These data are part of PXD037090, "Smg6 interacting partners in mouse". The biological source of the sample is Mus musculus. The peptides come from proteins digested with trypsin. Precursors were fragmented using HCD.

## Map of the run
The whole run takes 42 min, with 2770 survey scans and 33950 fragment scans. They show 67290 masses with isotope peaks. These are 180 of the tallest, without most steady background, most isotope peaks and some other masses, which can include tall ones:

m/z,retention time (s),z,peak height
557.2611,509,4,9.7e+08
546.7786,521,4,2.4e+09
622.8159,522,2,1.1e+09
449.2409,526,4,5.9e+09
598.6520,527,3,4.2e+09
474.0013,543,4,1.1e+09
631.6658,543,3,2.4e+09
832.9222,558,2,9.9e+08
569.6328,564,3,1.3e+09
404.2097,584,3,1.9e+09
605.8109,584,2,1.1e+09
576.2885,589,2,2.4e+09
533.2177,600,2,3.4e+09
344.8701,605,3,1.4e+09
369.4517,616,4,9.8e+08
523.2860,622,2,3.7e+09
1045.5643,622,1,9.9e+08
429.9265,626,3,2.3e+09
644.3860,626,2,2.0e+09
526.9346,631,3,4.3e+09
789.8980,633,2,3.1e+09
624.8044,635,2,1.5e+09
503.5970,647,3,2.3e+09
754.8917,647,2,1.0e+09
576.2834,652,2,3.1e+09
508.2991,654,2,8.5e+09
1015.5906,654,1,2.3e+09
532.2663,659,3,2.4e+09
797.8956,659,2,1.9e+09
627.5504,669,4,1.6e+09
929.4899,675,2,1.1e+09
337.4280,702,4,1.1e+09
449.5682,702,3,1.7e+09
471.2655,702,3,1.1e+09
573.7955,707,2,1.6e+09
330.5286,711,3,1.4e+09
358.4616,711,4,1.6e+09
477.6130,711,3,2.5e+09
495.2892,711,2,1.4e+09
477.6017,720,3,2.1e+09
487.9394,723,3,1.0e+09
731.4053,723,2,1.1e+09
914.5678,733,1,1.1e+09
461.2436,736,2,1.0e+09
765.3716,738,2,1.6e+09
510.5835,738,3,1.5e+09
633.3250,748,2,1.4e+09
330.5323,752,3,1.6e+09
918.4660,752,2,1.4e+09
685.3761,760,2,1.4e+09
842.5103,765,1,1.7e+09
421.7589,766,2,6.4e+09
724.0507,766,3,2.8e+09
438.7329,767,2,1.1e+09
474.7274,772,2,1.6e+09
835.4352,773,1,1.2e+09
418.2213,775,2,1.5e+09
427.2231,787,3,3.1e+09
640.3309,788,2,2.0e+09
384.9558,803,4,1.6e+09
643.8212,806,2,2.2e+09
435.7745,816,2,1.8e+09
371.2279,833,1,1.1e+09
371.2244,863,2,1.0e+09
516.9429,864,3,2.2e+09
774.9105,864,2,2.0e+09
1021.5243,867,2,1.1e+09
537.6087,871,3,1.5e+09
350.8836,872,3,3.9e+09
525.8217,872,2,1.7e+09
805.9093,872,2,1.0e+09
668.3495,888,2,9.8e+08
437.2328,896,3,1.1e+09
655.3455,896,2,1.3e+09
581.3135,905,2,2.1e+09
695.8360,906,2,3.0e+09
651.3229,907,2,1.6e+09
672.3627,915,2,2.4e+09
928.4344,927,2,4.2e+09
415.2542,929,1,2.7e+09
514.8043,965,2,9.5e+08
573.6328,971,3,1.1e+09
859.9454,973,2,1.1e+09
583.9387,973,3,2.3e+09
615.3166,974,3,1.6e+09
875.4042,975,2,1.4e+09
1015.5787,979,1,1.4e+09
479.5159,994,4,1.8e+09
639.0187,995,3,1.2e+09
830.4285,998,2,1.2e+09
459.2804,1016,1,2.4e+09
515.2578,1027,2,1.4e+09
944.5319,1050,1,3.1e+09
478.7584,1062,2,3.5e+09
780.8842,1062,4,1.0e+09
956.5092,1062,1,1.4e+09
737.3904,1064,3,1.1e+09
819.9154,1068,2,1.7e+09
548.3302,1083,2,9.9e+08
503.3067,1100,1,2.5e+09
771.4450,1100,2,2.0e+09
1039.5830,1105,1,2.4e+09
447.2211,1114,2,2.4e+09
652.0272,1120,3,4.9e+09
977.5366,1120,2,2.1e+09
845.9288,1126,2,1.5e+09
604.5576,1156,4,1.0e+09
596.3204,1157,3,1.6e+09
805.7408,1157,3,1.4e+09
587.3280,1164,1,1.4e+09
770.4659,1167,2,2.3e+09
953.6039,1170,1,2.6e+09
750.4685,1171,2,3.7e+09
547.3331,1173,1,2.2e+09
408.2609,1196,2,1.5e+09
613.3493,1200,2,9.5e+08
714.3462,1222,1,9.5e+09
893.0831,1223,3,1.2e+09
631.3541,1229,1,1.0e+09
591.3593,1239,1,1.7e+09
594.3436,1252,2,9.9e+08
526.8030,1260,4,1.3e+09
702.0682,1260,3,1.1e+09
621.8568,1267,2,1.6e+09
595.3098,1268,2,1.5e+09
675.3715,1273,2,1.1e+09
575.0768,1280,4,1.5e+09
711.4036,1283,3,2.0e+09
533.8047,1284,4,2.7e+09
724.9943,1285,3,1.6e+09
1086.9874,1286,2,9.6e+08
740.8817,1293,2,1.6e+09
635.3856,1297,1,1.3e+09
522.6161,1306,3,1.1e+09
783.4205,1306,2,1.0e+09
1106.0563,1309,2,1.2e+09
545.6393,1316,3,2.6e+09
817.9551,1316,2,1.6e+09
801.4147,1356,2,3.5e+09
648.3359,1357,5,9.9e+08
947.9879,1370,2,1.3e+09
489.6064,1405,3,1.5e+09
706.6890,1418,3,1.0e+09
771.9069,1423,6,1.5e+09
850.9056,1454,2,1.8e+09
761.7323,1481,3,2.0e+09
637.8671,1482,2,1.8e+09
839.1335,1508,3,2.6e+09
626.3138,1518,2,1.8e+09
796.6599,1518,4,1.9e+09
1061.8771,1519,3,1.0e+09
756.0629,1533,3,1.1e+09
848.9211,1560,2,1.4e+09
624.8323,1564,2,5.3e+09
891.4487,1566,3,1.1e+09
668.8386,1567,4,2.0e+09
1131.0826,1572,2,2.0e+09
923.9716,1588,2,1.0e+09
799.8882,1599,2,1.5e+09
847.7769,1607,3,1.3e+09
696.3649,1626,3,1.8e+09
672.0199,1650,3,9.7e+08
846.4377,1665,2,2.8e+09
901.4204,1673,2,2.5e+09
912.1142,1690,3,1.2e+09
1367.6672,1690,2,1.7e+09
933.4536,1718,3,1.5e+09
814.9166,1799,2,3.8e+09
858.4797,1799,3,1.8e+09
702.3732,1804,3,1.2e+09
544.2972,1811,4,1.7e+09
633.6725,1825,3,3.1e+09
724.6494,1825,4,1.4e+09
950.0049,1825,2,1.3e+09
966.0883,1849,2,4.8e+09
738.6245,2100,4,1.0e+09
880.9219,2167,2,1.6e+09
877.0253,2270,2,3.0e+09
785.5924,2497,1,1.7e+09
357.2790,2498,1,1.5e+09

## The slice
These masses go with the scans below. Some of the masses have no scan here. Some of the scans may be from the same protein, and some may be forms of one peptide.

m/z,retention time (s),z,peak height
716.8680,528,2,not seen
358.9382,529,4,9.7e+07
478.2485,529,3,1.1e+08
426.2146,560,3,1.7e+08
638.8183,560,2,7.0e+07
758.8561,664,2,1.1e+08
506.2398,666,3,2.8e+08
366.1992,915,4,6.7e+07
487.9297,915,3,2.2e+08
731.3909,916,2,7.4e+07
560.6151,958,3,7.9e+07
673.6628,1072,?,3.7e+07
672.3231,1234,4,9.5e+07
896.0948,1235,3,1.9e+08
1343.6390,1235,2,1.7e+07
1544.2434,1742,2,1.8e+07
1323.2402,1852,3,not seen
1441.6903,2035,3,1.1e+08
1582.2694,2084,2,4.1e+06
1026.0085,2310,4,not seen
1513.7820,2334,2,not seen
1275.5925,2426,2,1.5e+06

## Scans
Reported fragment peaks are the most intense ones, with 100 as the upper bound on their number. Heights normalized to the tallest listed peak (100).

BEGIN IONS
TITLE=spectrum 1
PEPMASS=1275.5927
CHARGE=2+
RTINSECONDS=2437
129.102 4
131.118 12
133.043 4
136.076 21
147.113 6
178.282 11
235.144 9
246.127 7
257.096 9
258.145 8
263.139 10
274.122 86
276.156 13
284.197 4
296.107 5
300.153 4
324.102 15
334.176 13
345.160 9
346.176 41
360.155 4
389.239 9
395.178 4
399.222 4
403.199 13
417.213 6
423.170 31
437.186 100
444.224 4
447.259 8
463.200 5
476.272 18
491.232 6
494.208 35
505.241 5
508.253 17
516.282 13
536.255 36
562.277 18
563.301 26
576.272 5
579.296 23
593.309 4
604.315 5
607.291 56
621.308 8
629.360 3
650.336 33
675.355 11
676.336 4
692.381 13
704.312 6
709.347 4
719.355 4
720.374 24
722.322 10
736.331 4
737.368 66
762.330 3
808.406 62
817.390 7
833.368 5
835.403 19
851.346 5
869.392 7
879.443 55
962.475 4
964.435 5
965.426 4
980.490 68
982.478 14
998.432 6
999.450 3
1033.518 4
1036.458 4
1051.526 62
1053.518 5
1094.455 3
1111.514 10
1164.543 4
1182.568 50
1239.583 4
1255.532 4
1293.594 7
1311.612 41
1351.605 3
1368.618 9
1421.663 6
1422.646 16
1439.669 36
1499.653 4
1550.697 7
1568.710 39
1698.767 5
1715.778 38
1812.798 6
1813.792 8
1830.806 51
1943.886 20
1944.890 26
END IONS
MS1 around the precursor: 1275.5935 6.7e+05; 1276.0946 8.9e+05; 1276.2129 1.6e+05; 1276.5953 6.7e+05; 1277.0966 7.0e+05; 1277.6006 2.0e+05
Labelled peaks: 147.113: y1, 276.156: y2, 389.239: y3, 476.272: y4, 563.301: y5, 650.336: y6, 737.368: y7, 808.406: y8, 879.443: y9, 980.490: y10, 1051.526: y11, 1182.568: y12, 1311.612: y13, 1439.669: y14, 1568.710: y15, 1715.778: y16, 1830.806: y17, 1943.886: y18, 274.122: b2, 437.186: b3, 536.255: b4, 607.291: b5, 720.374: b6, 835.403: b7, 982.478: b8, 1111.514: b9, 1239.583: b10, 1368.618: b11, 1499.653: b12, 129.102: y1-H2O, 258.145: y2-H2O, 719.355: y7-H2O, 962.475: y10-H2O, 1033.518: y11-H2O, 1293.594: y13-H2O, 1421.663: y14-H2O, 1422.646: y14-NH3, 1550.697: y15-H2O, 1698.767: y16-NH3, 1812.798: y17-H2O, 999.450: y19-NH3++, 817.390: b7-H2O, 246.127: a2, 579.296: a5, 692.381: a6, 235.144: int YV-CO, 263.139: int YV, 284.197: int VAL, 296.107: int C(+57.02)Y-CO, 300.153: int ALD, 324.102: int C(+57.02)Y, 334.176: int YVA, 399.222: int VALD, 423.170: int C(+57.02)YV, 447.259: int YVAL, 494.208: int C(+57.02)YVA, 133.043: immonium C(cam), 136.076: immonium Y, 1813.792: y17-H2O iso1, 1944.890: y18 iso1
Candidate: LC(+57.02)YVALDFEQEMATAASSSSLEK (prob. 99%)
Protein: Actin, cytoplasmic 2 (Actg1, P63260) (or a close relative)

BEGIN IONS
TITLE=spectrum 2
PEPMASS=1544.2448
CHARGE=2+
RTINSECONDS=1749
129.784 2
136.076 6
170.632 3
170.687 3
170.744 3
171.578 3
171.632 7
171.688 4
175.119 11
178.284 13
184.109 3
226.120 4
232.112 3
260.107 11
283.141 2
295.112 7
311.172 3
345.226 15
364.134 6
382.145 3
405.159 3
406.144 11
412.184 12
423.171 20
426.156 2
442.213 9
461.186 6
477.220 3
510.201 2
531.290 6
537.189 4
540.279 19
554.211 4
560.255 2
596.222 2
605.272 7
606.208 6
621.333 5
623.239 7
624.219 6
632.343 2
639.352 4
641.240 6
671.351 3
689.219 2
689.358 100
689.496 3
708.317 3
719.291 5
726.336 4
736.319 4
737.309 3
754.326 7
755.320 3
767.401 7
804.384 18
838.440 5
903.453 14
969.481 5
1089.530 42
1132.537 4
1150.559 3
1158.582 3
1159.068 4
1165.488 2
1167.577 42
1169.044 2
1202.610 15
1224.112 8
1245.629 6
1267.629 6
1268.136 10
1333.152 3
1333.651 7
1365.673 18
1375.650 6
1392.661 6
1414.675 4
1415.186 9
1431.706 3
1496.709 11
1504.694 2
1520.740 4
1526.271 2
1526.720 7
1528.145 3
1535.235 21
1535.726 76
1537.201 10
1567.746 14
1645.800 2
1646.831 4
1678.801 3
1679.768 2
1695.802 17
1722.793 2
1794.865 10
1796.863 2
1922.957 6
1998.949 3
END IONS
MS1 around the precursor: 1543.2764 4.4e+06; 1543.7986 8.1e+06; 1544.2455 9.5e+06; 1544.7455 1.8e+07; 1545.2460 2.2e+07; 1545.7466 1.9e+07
Labelled peaks: 175.119: y1, 345.226: y3, 531.290: y5, 632.343: y6, 689.358: y7, 804.384: y8, 903.453: y9, 1089.530: y10, 1202.610: y11, 1365.673: y12, 1496.709: y13, 1567.746: y14, 1695.802: y15, 1794.865: y16, 1922.957: y17, 1167.577: y21++, 1224.112: y22++, 1267.629: y23++, 1333.152: y24++, 1414.675: y25++, 260.107: b2, 423.171: b3, 554.211: b4, 641.240: b5, 754.326: b6, 1165.488: b10, 1392.661: b12, 1520.740: b13, 1722.793: b15, 1998.949: b17, 671.351: y7-H2O, 1678.801: y15-NH3, 1158.582: y21-H2O++, 1159.068: y21-NH3++, 405.159: b3-H2O, 406.144: b3-NH3, 537.189: b4-NH3, 623.239: b5-H2O, 624.219: b5-NH3, 736.319: b6-H2O, 737.309: b6-NH3, 1375.650: b12-NH3, 232.112: a2, 1535.235: parent-H2O++, 1535.726: parent-NH3++, 226.120: int PQ, 283.141: int PQG, 295.112: int MY, 364.134: int YMS-H2O, 382.145: int YMS, 412.184: int PQGE, 540.279: int PQGEK, 136.076: immonium Y, 1268.136: y23++ iso1, 1333.651: y24++ iso1, 1415.186: y25++ iso1
Candidate: QMYMSLPQGEKVQAMYIWVDGTGEGLR (prob. 99%)
Protein: Glutamine synthetase (Glul, P15105)

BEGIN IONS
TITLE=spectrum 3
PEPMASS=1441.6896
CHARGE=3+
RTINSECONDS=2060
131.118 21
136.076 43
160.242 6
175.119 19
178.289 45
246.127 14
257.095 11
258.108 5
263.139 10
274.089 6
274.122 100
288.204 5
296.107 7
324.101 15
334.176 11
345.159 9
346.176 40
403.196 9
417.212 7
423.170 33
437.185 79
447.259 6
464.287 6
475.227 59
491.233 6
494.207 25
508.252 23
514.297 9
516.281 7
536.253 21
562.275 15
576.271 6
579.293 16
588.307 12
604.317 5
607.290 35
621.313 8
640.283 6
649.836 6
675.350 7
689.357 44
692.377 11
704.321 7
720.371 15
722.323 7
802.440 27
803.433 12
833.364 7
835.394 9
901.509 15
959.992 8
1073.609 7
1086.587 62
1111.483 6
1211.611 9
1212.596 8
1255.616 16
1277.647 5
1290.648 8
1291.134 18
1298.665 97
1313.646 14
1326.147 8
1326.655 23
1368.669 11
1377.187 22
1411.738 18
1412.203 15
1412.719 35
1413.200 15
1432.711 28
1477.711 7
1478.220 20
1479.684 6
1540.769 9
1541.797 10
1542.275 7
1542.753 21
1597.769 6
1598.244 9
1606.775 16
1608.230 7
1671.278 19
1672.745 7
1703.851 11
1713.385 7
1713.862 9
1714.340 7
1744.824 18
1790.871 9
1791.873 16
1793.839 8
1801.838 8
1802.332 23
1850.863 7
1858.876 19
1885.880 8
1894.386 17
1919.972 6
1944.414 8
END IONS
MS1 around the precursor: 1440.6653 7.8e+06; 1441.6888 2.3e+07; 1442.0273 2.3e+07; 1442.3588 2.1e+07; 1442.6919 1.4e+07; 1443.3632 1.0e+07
Labelled peaks: no assignments
Candidate: no confident match

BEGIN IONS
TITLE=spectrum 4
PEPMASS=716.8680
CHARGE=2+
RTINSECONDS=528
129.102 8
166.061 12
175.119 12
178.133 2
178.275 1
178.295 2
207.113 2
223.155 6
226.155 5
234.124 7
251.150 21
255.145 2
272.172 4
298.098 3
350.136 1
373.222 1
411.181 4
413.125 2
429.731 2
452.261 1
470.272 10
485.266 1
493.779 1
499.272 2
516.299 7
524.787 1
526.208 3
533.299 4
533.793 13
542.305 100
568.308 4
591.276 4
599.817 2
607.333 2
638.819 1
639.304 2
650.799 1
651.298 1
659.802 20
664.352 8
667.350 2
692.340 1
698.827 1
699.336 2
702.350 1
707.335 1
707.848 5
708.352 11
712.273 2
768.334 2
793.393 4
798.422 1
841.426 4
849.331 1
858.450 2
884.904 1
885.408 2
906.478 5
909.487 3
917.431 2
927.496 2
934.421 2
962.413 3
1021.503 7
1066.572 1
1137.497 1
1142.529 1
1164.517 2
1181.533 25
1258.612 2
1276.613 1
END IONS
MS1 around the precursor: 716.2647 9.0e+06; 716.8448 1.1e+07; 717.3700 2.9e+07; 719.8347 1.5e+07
Labelled peaks: 175.119: y1, 516.299: y4, 858.450: y8, 429.731: y8++, 493.779: y9++, 542.305: y10++, 599.817: y11++, 350.136: b3, 917.431: b9, 1258.612: b12, 499.272: y4-NH3, 841.426: y8-NH3, 485.266: y9-NH3++, 1066.572: y10-NH3, 533.299: y10-H2O++, 533.793: y10-NH3++, 207.113: a2, 708.352: parent-NH3++, 226.155: int PK, 568.308: int PKGGLD
Candidate: AYDPKGGLDNARR (prob. 99%)
Protein: Glutamine synthetase (Glul, P15105)
Another precursor seems to contribute: IHC(+57.02)DLEGHPTPR (2+, m/z 716.34): 251.150: b2, 272.172: y2, 373.222: y3, 411.181: b3, 470.272: y4, 526.208: b4, 607.333: y5, 664.352: y6, 768.334: b6, 793.393: y7, 906.478: y8, 962.413: b8, 1021.503: y9, 1181.533: y10

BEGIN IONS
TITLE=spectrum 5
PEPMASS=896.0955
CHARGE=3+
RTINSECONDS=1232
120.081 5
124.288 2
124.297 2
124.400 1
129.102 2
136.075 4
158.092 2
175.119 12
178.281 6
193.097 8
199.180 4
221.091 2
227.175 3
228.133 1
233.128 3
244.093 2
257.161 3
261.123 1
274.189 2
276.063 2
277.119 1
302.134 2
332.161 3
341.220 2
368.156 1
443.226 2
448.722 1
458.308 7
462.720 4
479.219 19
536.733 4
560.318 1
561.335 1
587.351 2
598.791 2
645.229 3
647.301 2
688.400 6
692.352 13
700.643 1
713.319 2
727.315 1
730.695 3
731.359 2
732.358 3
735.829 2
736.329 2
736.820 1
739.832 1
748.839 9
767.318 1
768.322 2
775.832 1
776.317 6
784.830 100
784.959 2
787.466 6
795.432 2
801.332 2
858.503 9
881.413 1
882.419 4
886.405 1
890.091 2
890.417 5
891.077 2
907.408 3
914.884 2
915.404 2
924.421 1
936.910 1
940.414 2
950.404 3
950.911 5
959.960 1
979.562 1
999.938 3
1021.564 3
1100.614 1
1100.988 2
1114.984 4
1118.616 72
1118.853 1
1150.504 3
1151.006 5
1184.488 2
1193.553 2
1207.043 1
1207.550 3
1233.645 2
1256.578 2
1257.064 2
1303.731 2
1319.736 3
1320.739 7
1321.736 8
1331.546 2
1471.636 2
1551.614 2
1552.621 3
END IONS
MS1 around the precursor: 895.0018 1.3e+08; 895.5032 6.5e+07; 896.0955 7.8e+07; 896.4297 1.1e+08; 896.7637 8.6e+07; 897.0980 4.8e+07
Labelled peaks: 175.119: y1, 274.189: y2, 458.308: y4, 587.351: y5, 688.400: y6, 787.466: y7, 858.503: y8, 1021.564: y9, 1118.616: y10, 1233.645: y11, 221.091: b2, 368.156: b3, 768.322: b6, 462.720: b7++, 647.301: b11++, 727.315: b12++, 784.830: b13++, 914.884: b15++, 950.404: b16++, 999.938: b17++, 1114.984: b19++, 1150.504: b20++, 1207.043: b21++, 1256.578: b22++, 158.092: y1-NH3, 257.161: y2-NH3, 1100.614: y10-H2O, 907.408: b7-NH3, 1551.614: b13-NH3, 776.317: b13-NH3++, 193.097: a2, 890.091: parent-H2O+++, 890.417: parent-NH3+++, 233.128: int PY-CO, 261.123: int PY, 276.063: int C(+57.02)D, 277.119: int FE, 302.134: int TEA, 332.161: int PYA, 645.229: int PSANC(+57.02)D, 120.081: immonium F, 136.075: immonium Y, 950.911: b16++ iso1, 1151.006: b20++ iso1, 1207.550: b21++ iso1, 1552.621: b13-NH3 iso1
Candidate: GYFEDRRPSANC(+57.02)DPYAVTEAIVR (prob. 99%)
Protein: Glutamine synthetase (Glul, P15105)

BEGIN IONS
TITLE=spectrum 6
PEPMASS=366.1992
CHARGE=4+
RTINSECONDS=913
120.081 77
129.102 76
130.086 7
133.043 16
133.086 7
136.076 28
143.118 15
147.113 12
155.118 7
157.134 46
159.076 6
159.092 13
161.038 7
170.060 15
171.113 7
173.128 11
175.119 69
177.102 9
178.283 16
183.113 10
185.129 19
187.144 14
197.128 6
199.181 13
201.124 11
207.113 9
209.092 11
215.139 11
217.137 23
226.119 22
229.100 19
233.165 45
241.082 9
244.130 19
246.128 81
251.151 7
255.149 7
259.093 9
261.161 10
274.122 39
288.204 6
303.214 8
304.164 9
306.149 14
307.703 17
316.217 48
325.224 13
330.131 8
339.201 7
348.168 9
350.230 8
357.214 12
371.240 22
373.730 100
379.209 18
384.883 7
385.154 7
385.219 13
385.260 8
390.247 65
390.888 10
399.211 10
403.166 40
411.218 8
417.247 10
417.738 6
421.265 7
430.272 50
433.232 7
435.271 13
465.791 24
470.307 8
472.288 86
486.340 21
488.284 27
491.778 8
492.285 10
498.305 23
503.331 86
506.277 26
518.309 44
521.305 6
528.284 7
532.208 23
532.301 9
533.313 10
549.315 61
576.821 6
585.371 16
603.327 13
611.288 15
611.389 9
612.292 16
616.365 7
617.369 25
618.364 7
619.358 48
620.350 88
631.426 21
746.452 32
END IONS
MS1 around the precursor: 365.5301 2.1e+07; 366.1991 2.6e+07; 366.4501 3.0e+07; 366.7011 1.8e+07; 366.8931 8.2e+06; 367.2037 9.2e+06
Labelled peaks: 175.119: y1, 303.214: y2, 390.247: y3, 503.331: y4, 631.426: y5, 316.217: y5++, 746.452: y6, 373.730: y6++, 430.272: y7++, 465.791: y8++, 274.122: b2, 403.166: b3, 532.208: b4, 307.703: y5-NH3++, 421.265: y7-H2O++, 521.305: y9-H2O++, 385.154: b3-H2O, 133.043: a1, 246.128: a2, 330.131: int EEA, 357.214: int IDK
Candidate: C(+57.02)IEEAIDKLSKR (prob. 99%)
Protein: Glutamine synthetase (Glul, P15105)

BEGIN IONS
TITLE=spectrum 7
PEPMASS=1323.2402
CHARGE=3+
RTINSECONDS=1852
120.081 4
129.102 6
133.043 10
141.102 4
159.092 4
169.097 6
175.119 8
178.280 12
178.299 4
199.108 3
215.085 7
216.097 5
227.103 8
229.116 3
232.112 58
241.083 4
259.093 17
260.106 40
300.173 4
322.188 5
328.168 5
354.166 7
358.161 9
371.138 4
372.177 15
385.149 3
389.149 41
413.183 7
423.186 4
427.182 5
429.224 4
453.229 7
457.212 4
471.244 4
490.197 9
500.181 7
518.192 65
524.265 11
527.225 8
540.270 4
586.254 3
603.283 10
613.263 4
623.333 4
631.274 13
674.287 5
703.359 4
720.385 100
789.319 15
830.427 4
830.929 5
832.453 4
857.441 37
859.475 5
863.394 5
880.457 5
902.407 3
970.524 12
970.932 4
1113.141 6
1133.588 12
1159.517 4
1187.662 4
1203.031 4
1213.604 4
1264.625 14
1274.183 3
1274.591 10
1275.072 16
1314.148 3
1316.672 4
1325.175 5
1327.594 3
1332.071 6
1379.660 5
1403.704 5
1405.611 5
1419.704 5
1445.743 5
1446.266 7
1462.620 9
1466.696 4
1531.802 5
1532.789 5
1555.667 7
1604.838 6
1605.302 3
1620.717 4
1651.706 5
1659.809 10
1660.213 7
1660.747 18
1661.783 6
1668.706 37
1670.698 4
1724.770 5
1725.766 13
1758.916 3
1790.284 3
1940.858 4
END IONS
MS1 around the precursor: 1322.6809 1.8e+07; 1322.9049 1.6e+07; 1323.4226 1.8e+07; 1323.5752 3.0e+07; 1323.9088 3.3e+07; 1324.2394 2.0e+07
Labelled peaks: 175.119: y1, 322.188: y2, 453.229: y3, 524.265: y4, 623.333: y5, 720.385: y6, 857.441: y7, 429.224: y7++, 970.524: y8, 1133.588: y9, 1264.625: y10, 1379.660: y11, 1466.696: y12, 1724.770: y15, 1940.858: y17, 970.932: y17++, 1332.071: y24++, 1405.611: y25++, 1462.620: y26++, 1555.667: y27++, 1668.706: y29++, 260.106: b2, 389.149: b3, 518.192: b4, 631.274: b5, 703.359: y6-NH3, 1660.213: y29-NH3++, 371.138: b3-H2O, 500.181: b4-H2O, 613.263: b5-H2O, 133.043: a1, 232.112: a2, 490.197: a4, 603.283: a5, 199.108: int PE-CO, 216.097: int QS, 227.103: int PE, 229.116: int VE, 241.083: int EE-H2O, 259.093: int EE, 354.166: int EEL-H2O, 358.161: int VEE, 372.177: int EEL, 413.183: int PEW, 423.186: int SSTF, 471.244: int VEEL, 527.225: int PEWN, 789.319: int PEWNFD, 120.081: immonium F, 159.092: immonium W, 1725.766: y15 iso1
Candidate: C(+57.02)VEELPEWNFDGSSTFQSEGSNSDMYLHPVAMFR via the M+1 peak (prob. 90%)
Protein: Glutamine synthetase (Glul, P15105)

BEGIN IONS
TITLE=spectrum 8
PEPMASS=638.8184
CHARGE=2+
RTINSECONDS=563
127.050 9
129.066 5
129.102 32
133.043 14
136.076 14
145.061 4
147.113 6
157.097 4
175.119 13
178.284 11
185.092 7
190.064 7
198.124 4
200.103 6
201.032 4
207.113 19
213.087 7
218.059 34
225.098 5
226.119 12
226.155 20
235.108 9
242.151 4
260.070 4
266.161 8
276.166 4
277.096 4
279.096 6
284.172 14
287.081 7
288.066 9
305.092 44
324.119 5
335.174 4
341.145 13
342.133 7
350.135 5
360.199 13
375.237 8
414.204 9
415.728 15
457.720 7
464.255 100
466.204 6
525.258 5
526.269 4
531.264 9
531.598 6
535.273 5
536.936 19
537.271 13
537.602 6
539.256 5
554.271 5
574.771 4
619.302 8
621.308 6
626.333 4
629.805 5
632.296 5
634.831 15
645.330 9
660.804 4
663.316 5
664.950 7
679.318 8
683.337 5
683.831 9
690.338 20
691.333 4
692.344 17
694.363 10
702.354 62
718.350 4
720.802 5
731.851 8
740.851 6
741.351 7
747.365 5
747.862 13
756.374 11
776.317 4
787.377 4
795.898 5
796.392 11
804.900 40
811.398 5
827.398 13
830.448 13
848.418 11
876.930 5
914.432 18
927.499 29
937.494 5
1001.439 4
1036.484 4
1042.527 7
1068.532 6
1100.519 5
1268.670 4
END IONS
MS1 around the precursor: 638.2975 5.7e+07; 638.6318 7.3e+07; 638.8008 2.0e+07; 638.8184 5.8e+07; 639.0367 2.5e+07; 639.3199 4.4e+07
Compared with scan 4, the neutral mass is about 156.10 Da lighter. Shared peaks include scan 4's b3 and y1. Moved by the same mass, divided by the ion's charge: scan 4's y4 to 360.199 (y3 here), y8 to 702.354 (y7 here), y9++ to 415.728 (y8++ here), y10++ to 464.255 (y9++ here).
Labelled peaks: 175.119: y1, 360.199: y3, 645.330: y6, 702.354: y7, 830.448: y8, 415.728: y8++, 927.499: y9, 464.255: y9++, 1042.527: y10, 235.108: b2, 350.135: b3, 207.113: a2, 136.076: immonium Y
Candidate: AYDPKGGLDNAR (prob. 99%)
Protein: Glutamine synthetase (Glul, P15105)

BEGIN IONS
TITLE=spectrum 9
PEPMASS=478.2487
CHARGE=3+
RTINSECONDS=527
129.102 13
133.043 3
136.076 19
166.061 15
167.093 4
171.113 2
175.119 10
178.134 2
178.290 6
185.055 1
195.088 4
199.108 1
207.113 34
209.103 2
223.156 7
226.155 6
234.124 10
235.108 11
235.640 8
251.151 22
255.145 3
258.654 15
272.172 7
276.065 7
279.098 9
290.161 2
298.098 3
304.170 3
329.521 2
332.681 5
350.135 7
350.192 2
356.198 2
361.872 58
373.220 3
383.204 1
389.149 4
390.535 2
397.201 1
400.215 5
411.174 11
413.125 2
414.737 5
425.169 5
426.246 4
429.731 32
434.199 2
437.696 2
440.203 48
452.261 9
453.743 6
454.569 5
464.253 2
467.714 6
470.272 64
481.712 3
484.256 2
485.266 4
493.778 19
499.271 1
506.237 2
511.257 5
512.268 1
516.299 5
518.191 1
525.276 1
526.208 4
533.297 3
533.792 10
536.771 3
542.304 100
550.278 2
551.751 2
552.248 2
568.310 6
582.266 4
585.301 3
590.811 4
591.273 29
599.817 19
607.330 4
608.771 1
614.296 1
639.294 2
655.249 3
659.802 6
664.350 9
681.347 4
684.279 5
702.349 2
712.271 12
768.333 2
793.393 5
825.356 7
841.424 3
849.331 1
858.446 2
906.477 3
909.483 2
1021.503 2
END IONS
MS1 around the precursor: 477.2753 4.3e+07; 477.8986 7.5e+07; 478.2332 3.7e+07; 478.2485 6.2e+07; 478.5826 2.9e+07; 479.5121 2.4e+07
Same neutral mass as scan 4, in a different charge state and at about the same time. The peaks in common include that scan's b3, y1, y4, y8, y8++, y9++, y10++ and y11++.
Labelled peaks: 175.119: y1, 516.299: y4, 258.654: y4++, 858.446: y8, 429.731: y8++, 493.778: y9++, 542.304: y10++, 361.872: y10+++, 599.817: y11++, 400.215: y11+++, 681.347: y12++, 454.569: y12+++, 235.108: b2, 350.135: b3, 499.271: y4-NH3, 841.424: y8-NH3, 485.266: y9-NH3++, 533.297: y10-H2O++, 533.792: y10-NH3++, 590.811: y11-H2O++, 614.296: b6-H2O, 207.113: a2, 568.310: int PKGGLD, 136.076: immonium Y
Candidate: AYDPKGGLDNARR (prob. 99%)
Protein: Glutamine synthetase (Glul, P15105)
Another precursor seems to contribute: IHC(+57.02)DLEGHPTPR (3+, m/z 477.90): 251.151: b2, 272.172: y2, 373.220: y3, 470.272: y4, 526.208: b4, 607.330: y5, 639.294: b5, 664.350: y6, 768.333: b6, 793.393: y7, 825.356: b7, 906.477: y8, 1021.503: y9

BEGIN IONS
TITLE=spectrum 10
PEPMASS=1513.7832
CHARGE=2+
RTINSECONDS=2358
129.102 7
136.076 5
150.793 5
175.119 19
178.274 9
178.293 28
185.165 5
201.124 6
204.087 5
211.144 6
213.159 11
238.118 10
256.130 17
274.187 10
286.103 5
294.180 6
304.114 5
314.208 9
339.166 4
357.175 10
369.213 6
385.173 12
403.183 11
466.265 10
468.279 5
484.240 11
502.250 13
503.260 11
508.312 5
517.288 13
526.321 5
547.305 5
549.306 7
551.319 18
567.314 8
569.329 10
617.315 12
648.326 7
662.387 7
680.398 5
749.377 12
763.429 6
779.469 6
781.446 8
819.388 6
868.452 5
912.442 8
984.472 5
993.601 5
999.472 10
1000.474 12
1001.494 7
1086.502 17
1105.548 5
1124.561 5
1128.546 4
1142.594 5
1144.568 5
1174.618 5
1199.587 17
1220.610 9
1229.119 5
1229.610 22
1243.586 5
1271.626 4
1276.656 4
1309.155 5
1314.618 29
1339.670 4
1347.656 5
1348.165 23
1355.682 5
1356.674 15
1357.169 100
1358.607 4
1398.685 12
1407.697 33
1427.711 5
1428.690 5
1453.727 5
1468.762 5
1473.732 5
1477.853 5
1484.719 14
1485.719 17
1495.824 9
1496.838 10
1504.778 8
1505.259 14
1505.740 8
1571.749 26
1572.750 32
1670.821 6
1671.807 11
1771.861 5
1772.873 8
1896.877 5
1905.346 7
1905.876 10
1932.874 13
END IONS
Labelled peaks: 175.119: y1, 1142.594: y10, 1229.119: y21++, 357.175: b3, 569.329: b5, 1276.656: b22++, 1124.561: y10-H2O, 1670.821: y14-H2O, 1671.807: y14-NH3, 1220.610: y21-NH3++, 339.166: b3-H2O, 551.319: b5-H2O, 201.124: a2, 1504.778: parent-NH3++, 1229.610: y21++ iso1
Candidate: EVQVIPWVLADSNFVWSPSQRLDPSR via the M+1 peak (prob. 60%) / none of these (prob. 40%)
Protein: Cytoplasmic polyadenylation element-binding protein 1 (Cpeb1, P70166), if the peptide is right

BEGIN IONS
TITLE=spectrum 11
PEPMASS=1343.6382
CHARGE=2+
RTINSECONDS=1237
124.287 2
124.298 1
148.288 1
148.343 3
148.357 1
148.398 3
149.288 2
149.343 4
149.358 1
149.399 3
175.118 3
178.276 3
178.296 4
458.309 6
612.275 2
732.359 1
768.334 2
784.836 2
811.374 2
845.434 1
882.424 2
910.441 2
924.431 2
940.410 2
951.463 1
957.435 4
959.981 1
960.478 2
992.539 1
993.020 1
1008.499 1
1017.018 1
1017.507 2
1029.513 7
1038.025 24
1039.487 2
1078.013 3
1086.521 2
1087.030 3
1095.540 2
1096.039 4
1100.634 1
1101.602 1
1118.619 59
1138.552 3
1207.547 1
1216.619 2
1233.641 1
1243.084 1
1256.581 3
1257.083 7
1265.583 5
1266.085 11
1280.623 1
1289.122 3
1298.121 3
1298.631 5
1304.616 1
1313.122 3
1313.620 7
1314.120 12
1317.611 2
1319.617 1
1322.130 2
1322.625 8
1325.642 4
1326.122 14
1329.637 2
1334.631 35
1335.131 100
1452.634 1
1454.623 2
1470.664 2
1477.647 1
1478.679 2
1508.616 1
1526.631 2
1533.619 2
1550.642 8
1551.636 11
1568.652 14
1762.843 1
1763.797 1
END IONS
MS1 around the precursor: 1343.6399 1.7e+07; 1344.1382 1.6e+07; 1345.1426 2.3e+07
Same neutral mass as scan 5, in a different charge state and at about the same time. Recurring here: that scan's b6, b13++, b22++, y1, y4, y10 and y11.
Labelled peaks: 175.118: y1, 458.309: y4, 1118.619: y10, 1233.641: y11, 1762.843: y16, 959.981: y17++, 1038.025: y18++, 1095.540: y19++, 768.334: b6, 924.431: b7, 1568.652: b13, 784.836: b13++, 1256.581: b22++, 1101.602: y10-NH3, 1216.619: y11-NH3, 951.463: y17-NH3++, 1029.513: y18-NH3++, 1087.030: y19-NH3++, 1550.642: b13-H2O, 1551.636: b13-NH3, 1334.631: parent-H2O++, 1335.131: parent-NH3++, 960.478: y17++ iso1, 1096.039: y19++ iso1, 1257.083: b22++ iso1
Candidate: GYFEDRRPSANC(+57.02)DPYAVTEAIVR (prob. 90%)
Protein: Glutamine synthetase (Glul, P15105)

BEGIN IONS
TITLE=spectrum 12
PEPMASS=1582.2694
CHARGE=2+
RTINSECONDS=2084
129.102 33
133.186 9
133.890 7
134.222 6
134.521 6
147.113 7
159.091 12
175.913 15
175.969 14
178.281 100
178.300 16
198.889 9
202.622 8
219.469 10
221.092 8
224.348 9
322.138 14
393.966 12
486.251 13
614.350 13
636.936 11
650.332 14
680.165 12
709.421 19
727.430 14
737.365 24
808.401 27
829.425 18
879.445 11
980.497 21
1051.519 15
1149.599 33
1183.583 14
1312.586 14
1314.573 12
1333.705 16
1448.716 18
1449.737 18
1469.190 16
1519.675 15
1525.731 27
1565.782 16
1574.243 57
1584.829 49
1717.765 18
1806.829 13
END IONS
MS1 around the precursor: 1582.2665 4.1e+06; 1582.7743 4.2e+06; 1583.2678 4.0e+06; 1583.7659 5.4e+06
Relative to scan 1, the neutral mass is about 613.35 Da heavier. Recurring here: scan 1's y1, y6, y7, y8, y9, y10 and y11. Shifted by that mass: that scan's b4 to 1149.599 (b9 here), b6 to 1333.705 (b11 here).
Labelled peaks: 147.113: y1, 650.332: y6, 737.365: y7, 808.401: y8, 879.445: y9, 980.497: y10, 1051.519: y11, 486.251: b4, 614.350: b5, 727.430: b6, 1149.599: b9, 1333.705: b11, 129.102: y1-H2O, 709.421: b6-H2O
Candidate: DIKEKLC(+57.02)YVALDFEQEMATAASSSSLEK (prob. 90%)
Protein: Actin, cytoplasmic 2 (Actg1, P63260) (or a close relative)

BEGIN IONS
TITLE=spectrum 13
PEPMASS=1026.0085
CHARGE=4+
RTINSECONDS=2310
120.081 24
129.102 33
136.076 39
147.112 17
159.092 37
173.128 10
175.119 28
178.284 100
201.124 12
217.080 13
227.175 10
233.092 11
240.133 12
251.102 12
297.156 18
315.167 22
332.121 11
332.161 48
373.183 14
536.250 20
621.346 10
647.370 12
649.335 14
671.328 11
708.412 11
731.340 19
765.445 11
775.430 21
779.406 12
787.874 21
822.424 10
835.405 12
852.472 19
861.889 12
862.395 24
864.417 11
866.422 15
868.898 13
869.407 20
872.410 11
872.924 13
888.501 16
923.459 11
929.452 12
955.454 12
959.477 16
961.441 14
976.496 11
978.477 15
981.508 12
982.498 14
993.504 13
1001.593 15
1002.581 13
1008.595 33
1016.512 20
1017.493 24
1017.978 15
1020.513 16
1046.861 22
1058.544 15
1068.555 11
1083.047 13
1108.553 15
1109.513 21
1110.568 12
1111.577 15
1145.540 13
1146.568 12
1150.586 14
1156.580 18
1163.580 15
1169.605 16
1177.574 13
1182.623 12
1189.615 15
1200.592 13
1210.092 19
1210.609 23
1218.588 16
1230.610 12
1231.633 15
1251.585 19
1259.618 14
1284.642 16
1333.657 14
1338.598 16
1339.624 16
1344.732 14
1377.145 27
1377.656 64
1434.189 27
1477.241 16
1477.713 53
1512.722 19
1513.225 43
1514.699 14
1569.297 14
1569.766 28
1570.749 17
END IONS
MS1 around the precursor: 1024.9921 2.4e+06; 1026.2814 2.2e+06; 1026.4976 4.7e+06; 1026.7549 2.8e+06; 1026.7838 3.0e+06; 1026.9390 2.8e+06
Labelled peaks: 175.119: y1, 708.412: y6, 765.445: y7, 852.472: y8, 981.508: y9, 1259.618: y11, 923.459: y16++, 1016.512: y17++, 1210.092: y20++, 1377.656: y23++, 1434.189: y24++, 1477.713: y25++, 1513.225: y26++, 1569.766: y27++, 1046.861: y27+++, 251.102: b2, 536.250: b4, 649.335: b5, 233.092: b2-H2O, 332.161: b3-H2O, 621.346: a5, 315.167: int IGGS, 120.081: immonium F, 136.076: immonium Y, 159.092: immonium W
Candidate: YSVWIGGSILASLSTFQQMWISKQ(+0.98)EYDESGPSIVHR (prob. 40%) / YSVWIGGSILASLSTFQ(+0.98)QMWISKQEYDESGPSIVHR (prob. 25%) / YSVWIGGSILASLSTFQQ(+0.98)MWISKQEYDESGPSIVHR (prob. 10%) / none of these (prob. 25%)
Same sequence; the site is what is uncertain.
Protein: Actin, cytoplasmic 2 (Actg1, P63260) (or a close relative), if the peptide is right

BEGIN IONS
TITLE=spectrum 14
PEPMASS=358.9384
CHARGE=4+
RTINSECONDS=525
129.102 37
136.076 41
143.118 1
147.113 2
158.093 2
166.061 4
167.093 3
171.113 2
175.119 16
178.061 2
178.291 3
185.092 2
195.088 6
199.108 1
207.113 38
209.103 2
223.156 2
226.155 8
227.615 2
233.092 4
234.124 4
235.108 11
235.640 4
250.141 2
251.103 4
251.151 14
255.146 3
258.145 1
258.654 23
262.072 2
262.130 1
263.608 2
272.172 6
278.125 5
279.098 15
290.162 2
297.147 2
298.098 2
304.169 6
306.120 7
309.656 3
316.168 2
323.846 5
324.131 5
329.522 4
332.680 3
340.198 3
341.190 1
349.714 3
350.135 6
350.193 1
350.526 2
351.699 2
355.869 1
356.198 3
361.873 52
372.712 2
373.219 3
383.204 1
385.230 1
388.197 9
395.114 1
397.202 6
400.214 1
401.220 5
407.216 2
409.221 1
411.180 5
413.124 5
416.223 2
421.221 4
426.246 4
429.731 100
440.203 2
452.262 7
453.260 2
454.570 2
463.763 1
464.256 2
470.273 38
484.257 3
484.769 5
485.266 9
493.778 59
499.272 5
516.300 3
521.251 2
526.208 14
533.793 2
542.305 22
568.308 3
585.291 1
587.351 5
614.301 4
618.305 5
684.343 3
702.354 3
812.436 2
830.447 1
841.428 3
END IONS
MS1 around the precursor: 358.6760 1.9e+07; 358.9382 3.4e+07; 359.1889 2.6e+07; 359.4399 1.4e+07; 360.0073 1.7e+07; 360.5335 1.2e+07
The same neutral mass as scan 9, at another charge and at about the same time. Recurring here: that scan's y4, y4++, y8++, y9++, y10++, y10+++, y11+++ and y12+++.
Labelled peaks: 175.119: y1, 516.300: y4, 258.654: y4++, 316.168: y5++, 372.712: y6++, 401.220: y7++, 429.731: y8++, 493.778: y9++, 329.522: y9+++, 542.305: y10++, 361.873: y10+++, 400.214: y11+++, 454.570: y12+++, 235.108: b2, 350.135: b3, 158.093: y1-NH3, 385.230: y3-NH3, 499.272: y4-NH3, 250.141: y4-NH3++, 841.428: y8-NH3, 421.221: y8-NH3++, 484.769: y9-H2O++, 485.266: y9-NH3++, 533.793: y10-NH3++, 207.113: a2, 143.118: int GL-CO, 171.113: int GL, 226.155: int PK, 251.103: int YD-CO, 279.098: int YD, 340.198: int PKGG, 568.308: int PKGGLD, 136.076: immonium Y
Candidate: AYDPKGGLDNARR (prob. 99%)
Protein: Glutamine synthetase (Glul, P15105)
Another precursor seems to contribute: IHC(+57.02)DLEGHPTPR (4+, m/z 358.68): 251.151: b2, 272.172: y2, 373.219: y3, 411.180: b3, 470.273: y4, 526.208: b4

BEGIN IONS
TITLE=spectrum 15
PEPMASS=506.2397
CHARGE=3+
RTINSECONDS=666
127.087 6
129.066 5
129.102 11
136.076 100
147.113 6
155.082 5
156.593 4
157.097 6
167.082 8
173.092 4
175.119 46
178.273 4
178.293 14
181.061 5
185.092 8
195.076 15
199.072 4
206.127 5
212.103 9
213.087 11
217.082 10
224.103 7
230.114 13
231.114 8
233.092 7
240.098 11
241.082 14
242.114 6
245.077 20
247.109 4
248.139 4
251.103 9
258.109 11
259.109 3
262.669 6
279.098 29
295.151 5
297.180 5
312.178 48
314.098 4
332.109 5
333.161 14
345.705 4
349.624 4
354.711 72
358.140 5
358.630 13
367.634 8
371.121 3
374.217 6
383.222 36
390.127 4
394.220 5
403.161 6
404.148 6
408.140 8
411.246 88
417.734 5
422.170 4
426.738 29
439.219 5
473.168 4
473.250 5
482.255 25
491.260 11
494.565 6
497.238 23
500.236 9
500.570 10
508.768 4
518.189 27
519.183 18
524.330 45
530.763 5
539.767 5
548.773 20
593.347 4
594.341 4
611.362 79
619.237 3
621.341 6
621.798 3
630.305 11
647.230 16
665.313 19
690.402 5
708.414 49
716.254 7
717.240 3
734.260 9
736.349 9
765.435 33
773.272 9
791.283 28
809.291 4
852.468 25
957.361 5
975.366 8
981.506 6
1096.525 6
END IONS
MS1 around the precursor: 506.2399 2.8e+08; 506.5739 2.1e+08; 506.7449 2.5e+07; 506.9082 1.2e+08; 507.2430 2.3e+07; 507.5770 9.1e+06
Labelled peaks: 175.119: y1, 312.178: y2, 156.593: y2++, 411.246: y3, 206.127: y3++, 524.330: y4, 262.669: y4++, 611.362: y5, 708.414: y6, 354.711: y6++, 765.435: y7, 383.222: y7++, 852.468: y8, 426.738: y8++, 981.506: y9, 491.260: y9++, 548.773: y10++, 630.305: y11++, 258.109: b2, 809.291: b7, 295.151: y2-NH3, 394.220: y3-NH3, 593.347: y5-H2O, 594.341: y5-NH3, 297.180: y5-H2O++, 690.402: y6-H2O, 345.705: y6-H2O++, 374.217: y7-H2O++, 417.734: y8-H2O++, 482.255: y9-H2O++, 539.767: y10-H2O++, 240.098: b2-H2O, 241.082: b2-NH3, 403.161: b3-H2O, 404.148: b3-NH3, 518.189: b4-H2O, 647.230: b5-H2O, 734.260: b6-H2O, 791.283: b7-H2O, 975.366: b9-H2O, 230.114: a2, 500.236: parent-H2O+++, 127.087: int GP-CO, 155.082: int GP, 157.097: int PS-CO, 167.082: int PS-H2O, 185.092: int PS, 199.072: int ES-H2O, 217.082: int ES, 224.103: int SGP-H2O, 242.114: int SGP, 245.077: int DE, 251.103: int YD-CO, 279.098: int YD, 314.098: int DES-H2O, 332.109: int DES, 390.127: int EYD-H2O, 408.140: int EYD, 136.076: immonium Y, 500.570: parent-H2O+++ iso1
Candidate: QEYDESGPSIVHR (prob. 99%)
Protein: Actin, cytoplasmic 2 (Actg1, P63260) (or a close relative)

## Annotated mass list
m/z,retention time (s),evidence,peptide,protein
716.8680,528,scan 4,AYDPKGGLDNARR,Glul
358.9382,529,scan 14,AYDPKGGLDNARR,Glul
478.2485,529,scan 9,AYDPKGGLDNARR,Glul
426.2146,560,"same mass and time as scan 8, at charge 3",AYDPKGGLDNAR,Glul
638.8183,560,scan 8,AYDPKGGLDNAR,Glul
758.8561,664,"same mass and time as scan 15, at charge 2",QEYDESGPSIVHR,Actg1 (or a close relative)
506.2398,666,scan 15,QEYDESGPSIVHR,Actg1 (or a close relative)
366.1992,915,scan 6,C(+57.02)IEEAIDKLSKR,Glul
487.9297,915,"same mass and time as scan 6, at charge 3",C(+57.02)IEEAIDKLSKR,Glul
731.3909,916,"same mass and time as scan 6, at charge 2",C(+57.02)IEEAIDKLSKR,Glul
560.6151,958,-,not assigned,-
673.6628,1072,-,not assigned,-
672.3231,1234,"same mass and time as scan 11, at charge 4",GYFEDRRPSANC(+57.02)DPYAVTEAIVR,Glul
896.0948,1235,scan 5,GYFEDRRPSANC(+57.02)DPYAVTEAIVR,Glul
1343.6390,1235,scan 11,GYFEDRRPSANC(+57.02)DPYAVTEAIVR,Glul
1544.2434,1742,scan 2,QMYMSLPQGEKVQAMYIWVDGTGEGLR,Glul
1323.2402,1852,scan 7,C(+57.02)VEELPEWNFDGSSTFQSEGSNSDMYLHPVAMFR via the M+1 peak,Glul
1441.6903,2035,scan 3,not assigned,-
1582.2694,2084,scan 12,DIKEKLC(+57.02)YVALDFEQEMATAASSSSLEK,Actg1 (or a close relative)
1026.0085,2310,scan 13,YSVWIGGSILASLSTFQQMWISKQ(+0.98)EYDESGPSIVHR (only a guess),"Actg1 (or a close relative), if the peptide is right"
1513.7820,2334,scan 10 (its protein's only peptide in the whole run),EVQVIPWVLADSNFVWSPSQRLDPSR via the M+1 peak (uncertain),"Cpeb1, if the peptide is right (rests on one peptide)"
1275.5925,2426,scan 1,LC(+57.02)YVALDFEQEMATAASSSSLEK,Actg1 (or a close relative)

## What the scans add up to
- Scans 1, 12 and 15: 3 peptides of Actin, cytoplasmic 2 (Actg1, P63260). These scans cover residues 211-238 and 360-372 of its 375 residues. Each could also come from a close relative. Scan 13 may belong here too.
- Scans 2, 4, 5, 6, 7, 8, 9, 11 and 14: 6 peptides of Glutamine synthetase (Glul, P15105). These scans cover residues 15-41, 53-86, 269-280, 287-299 and 335-357 of its 373 residues.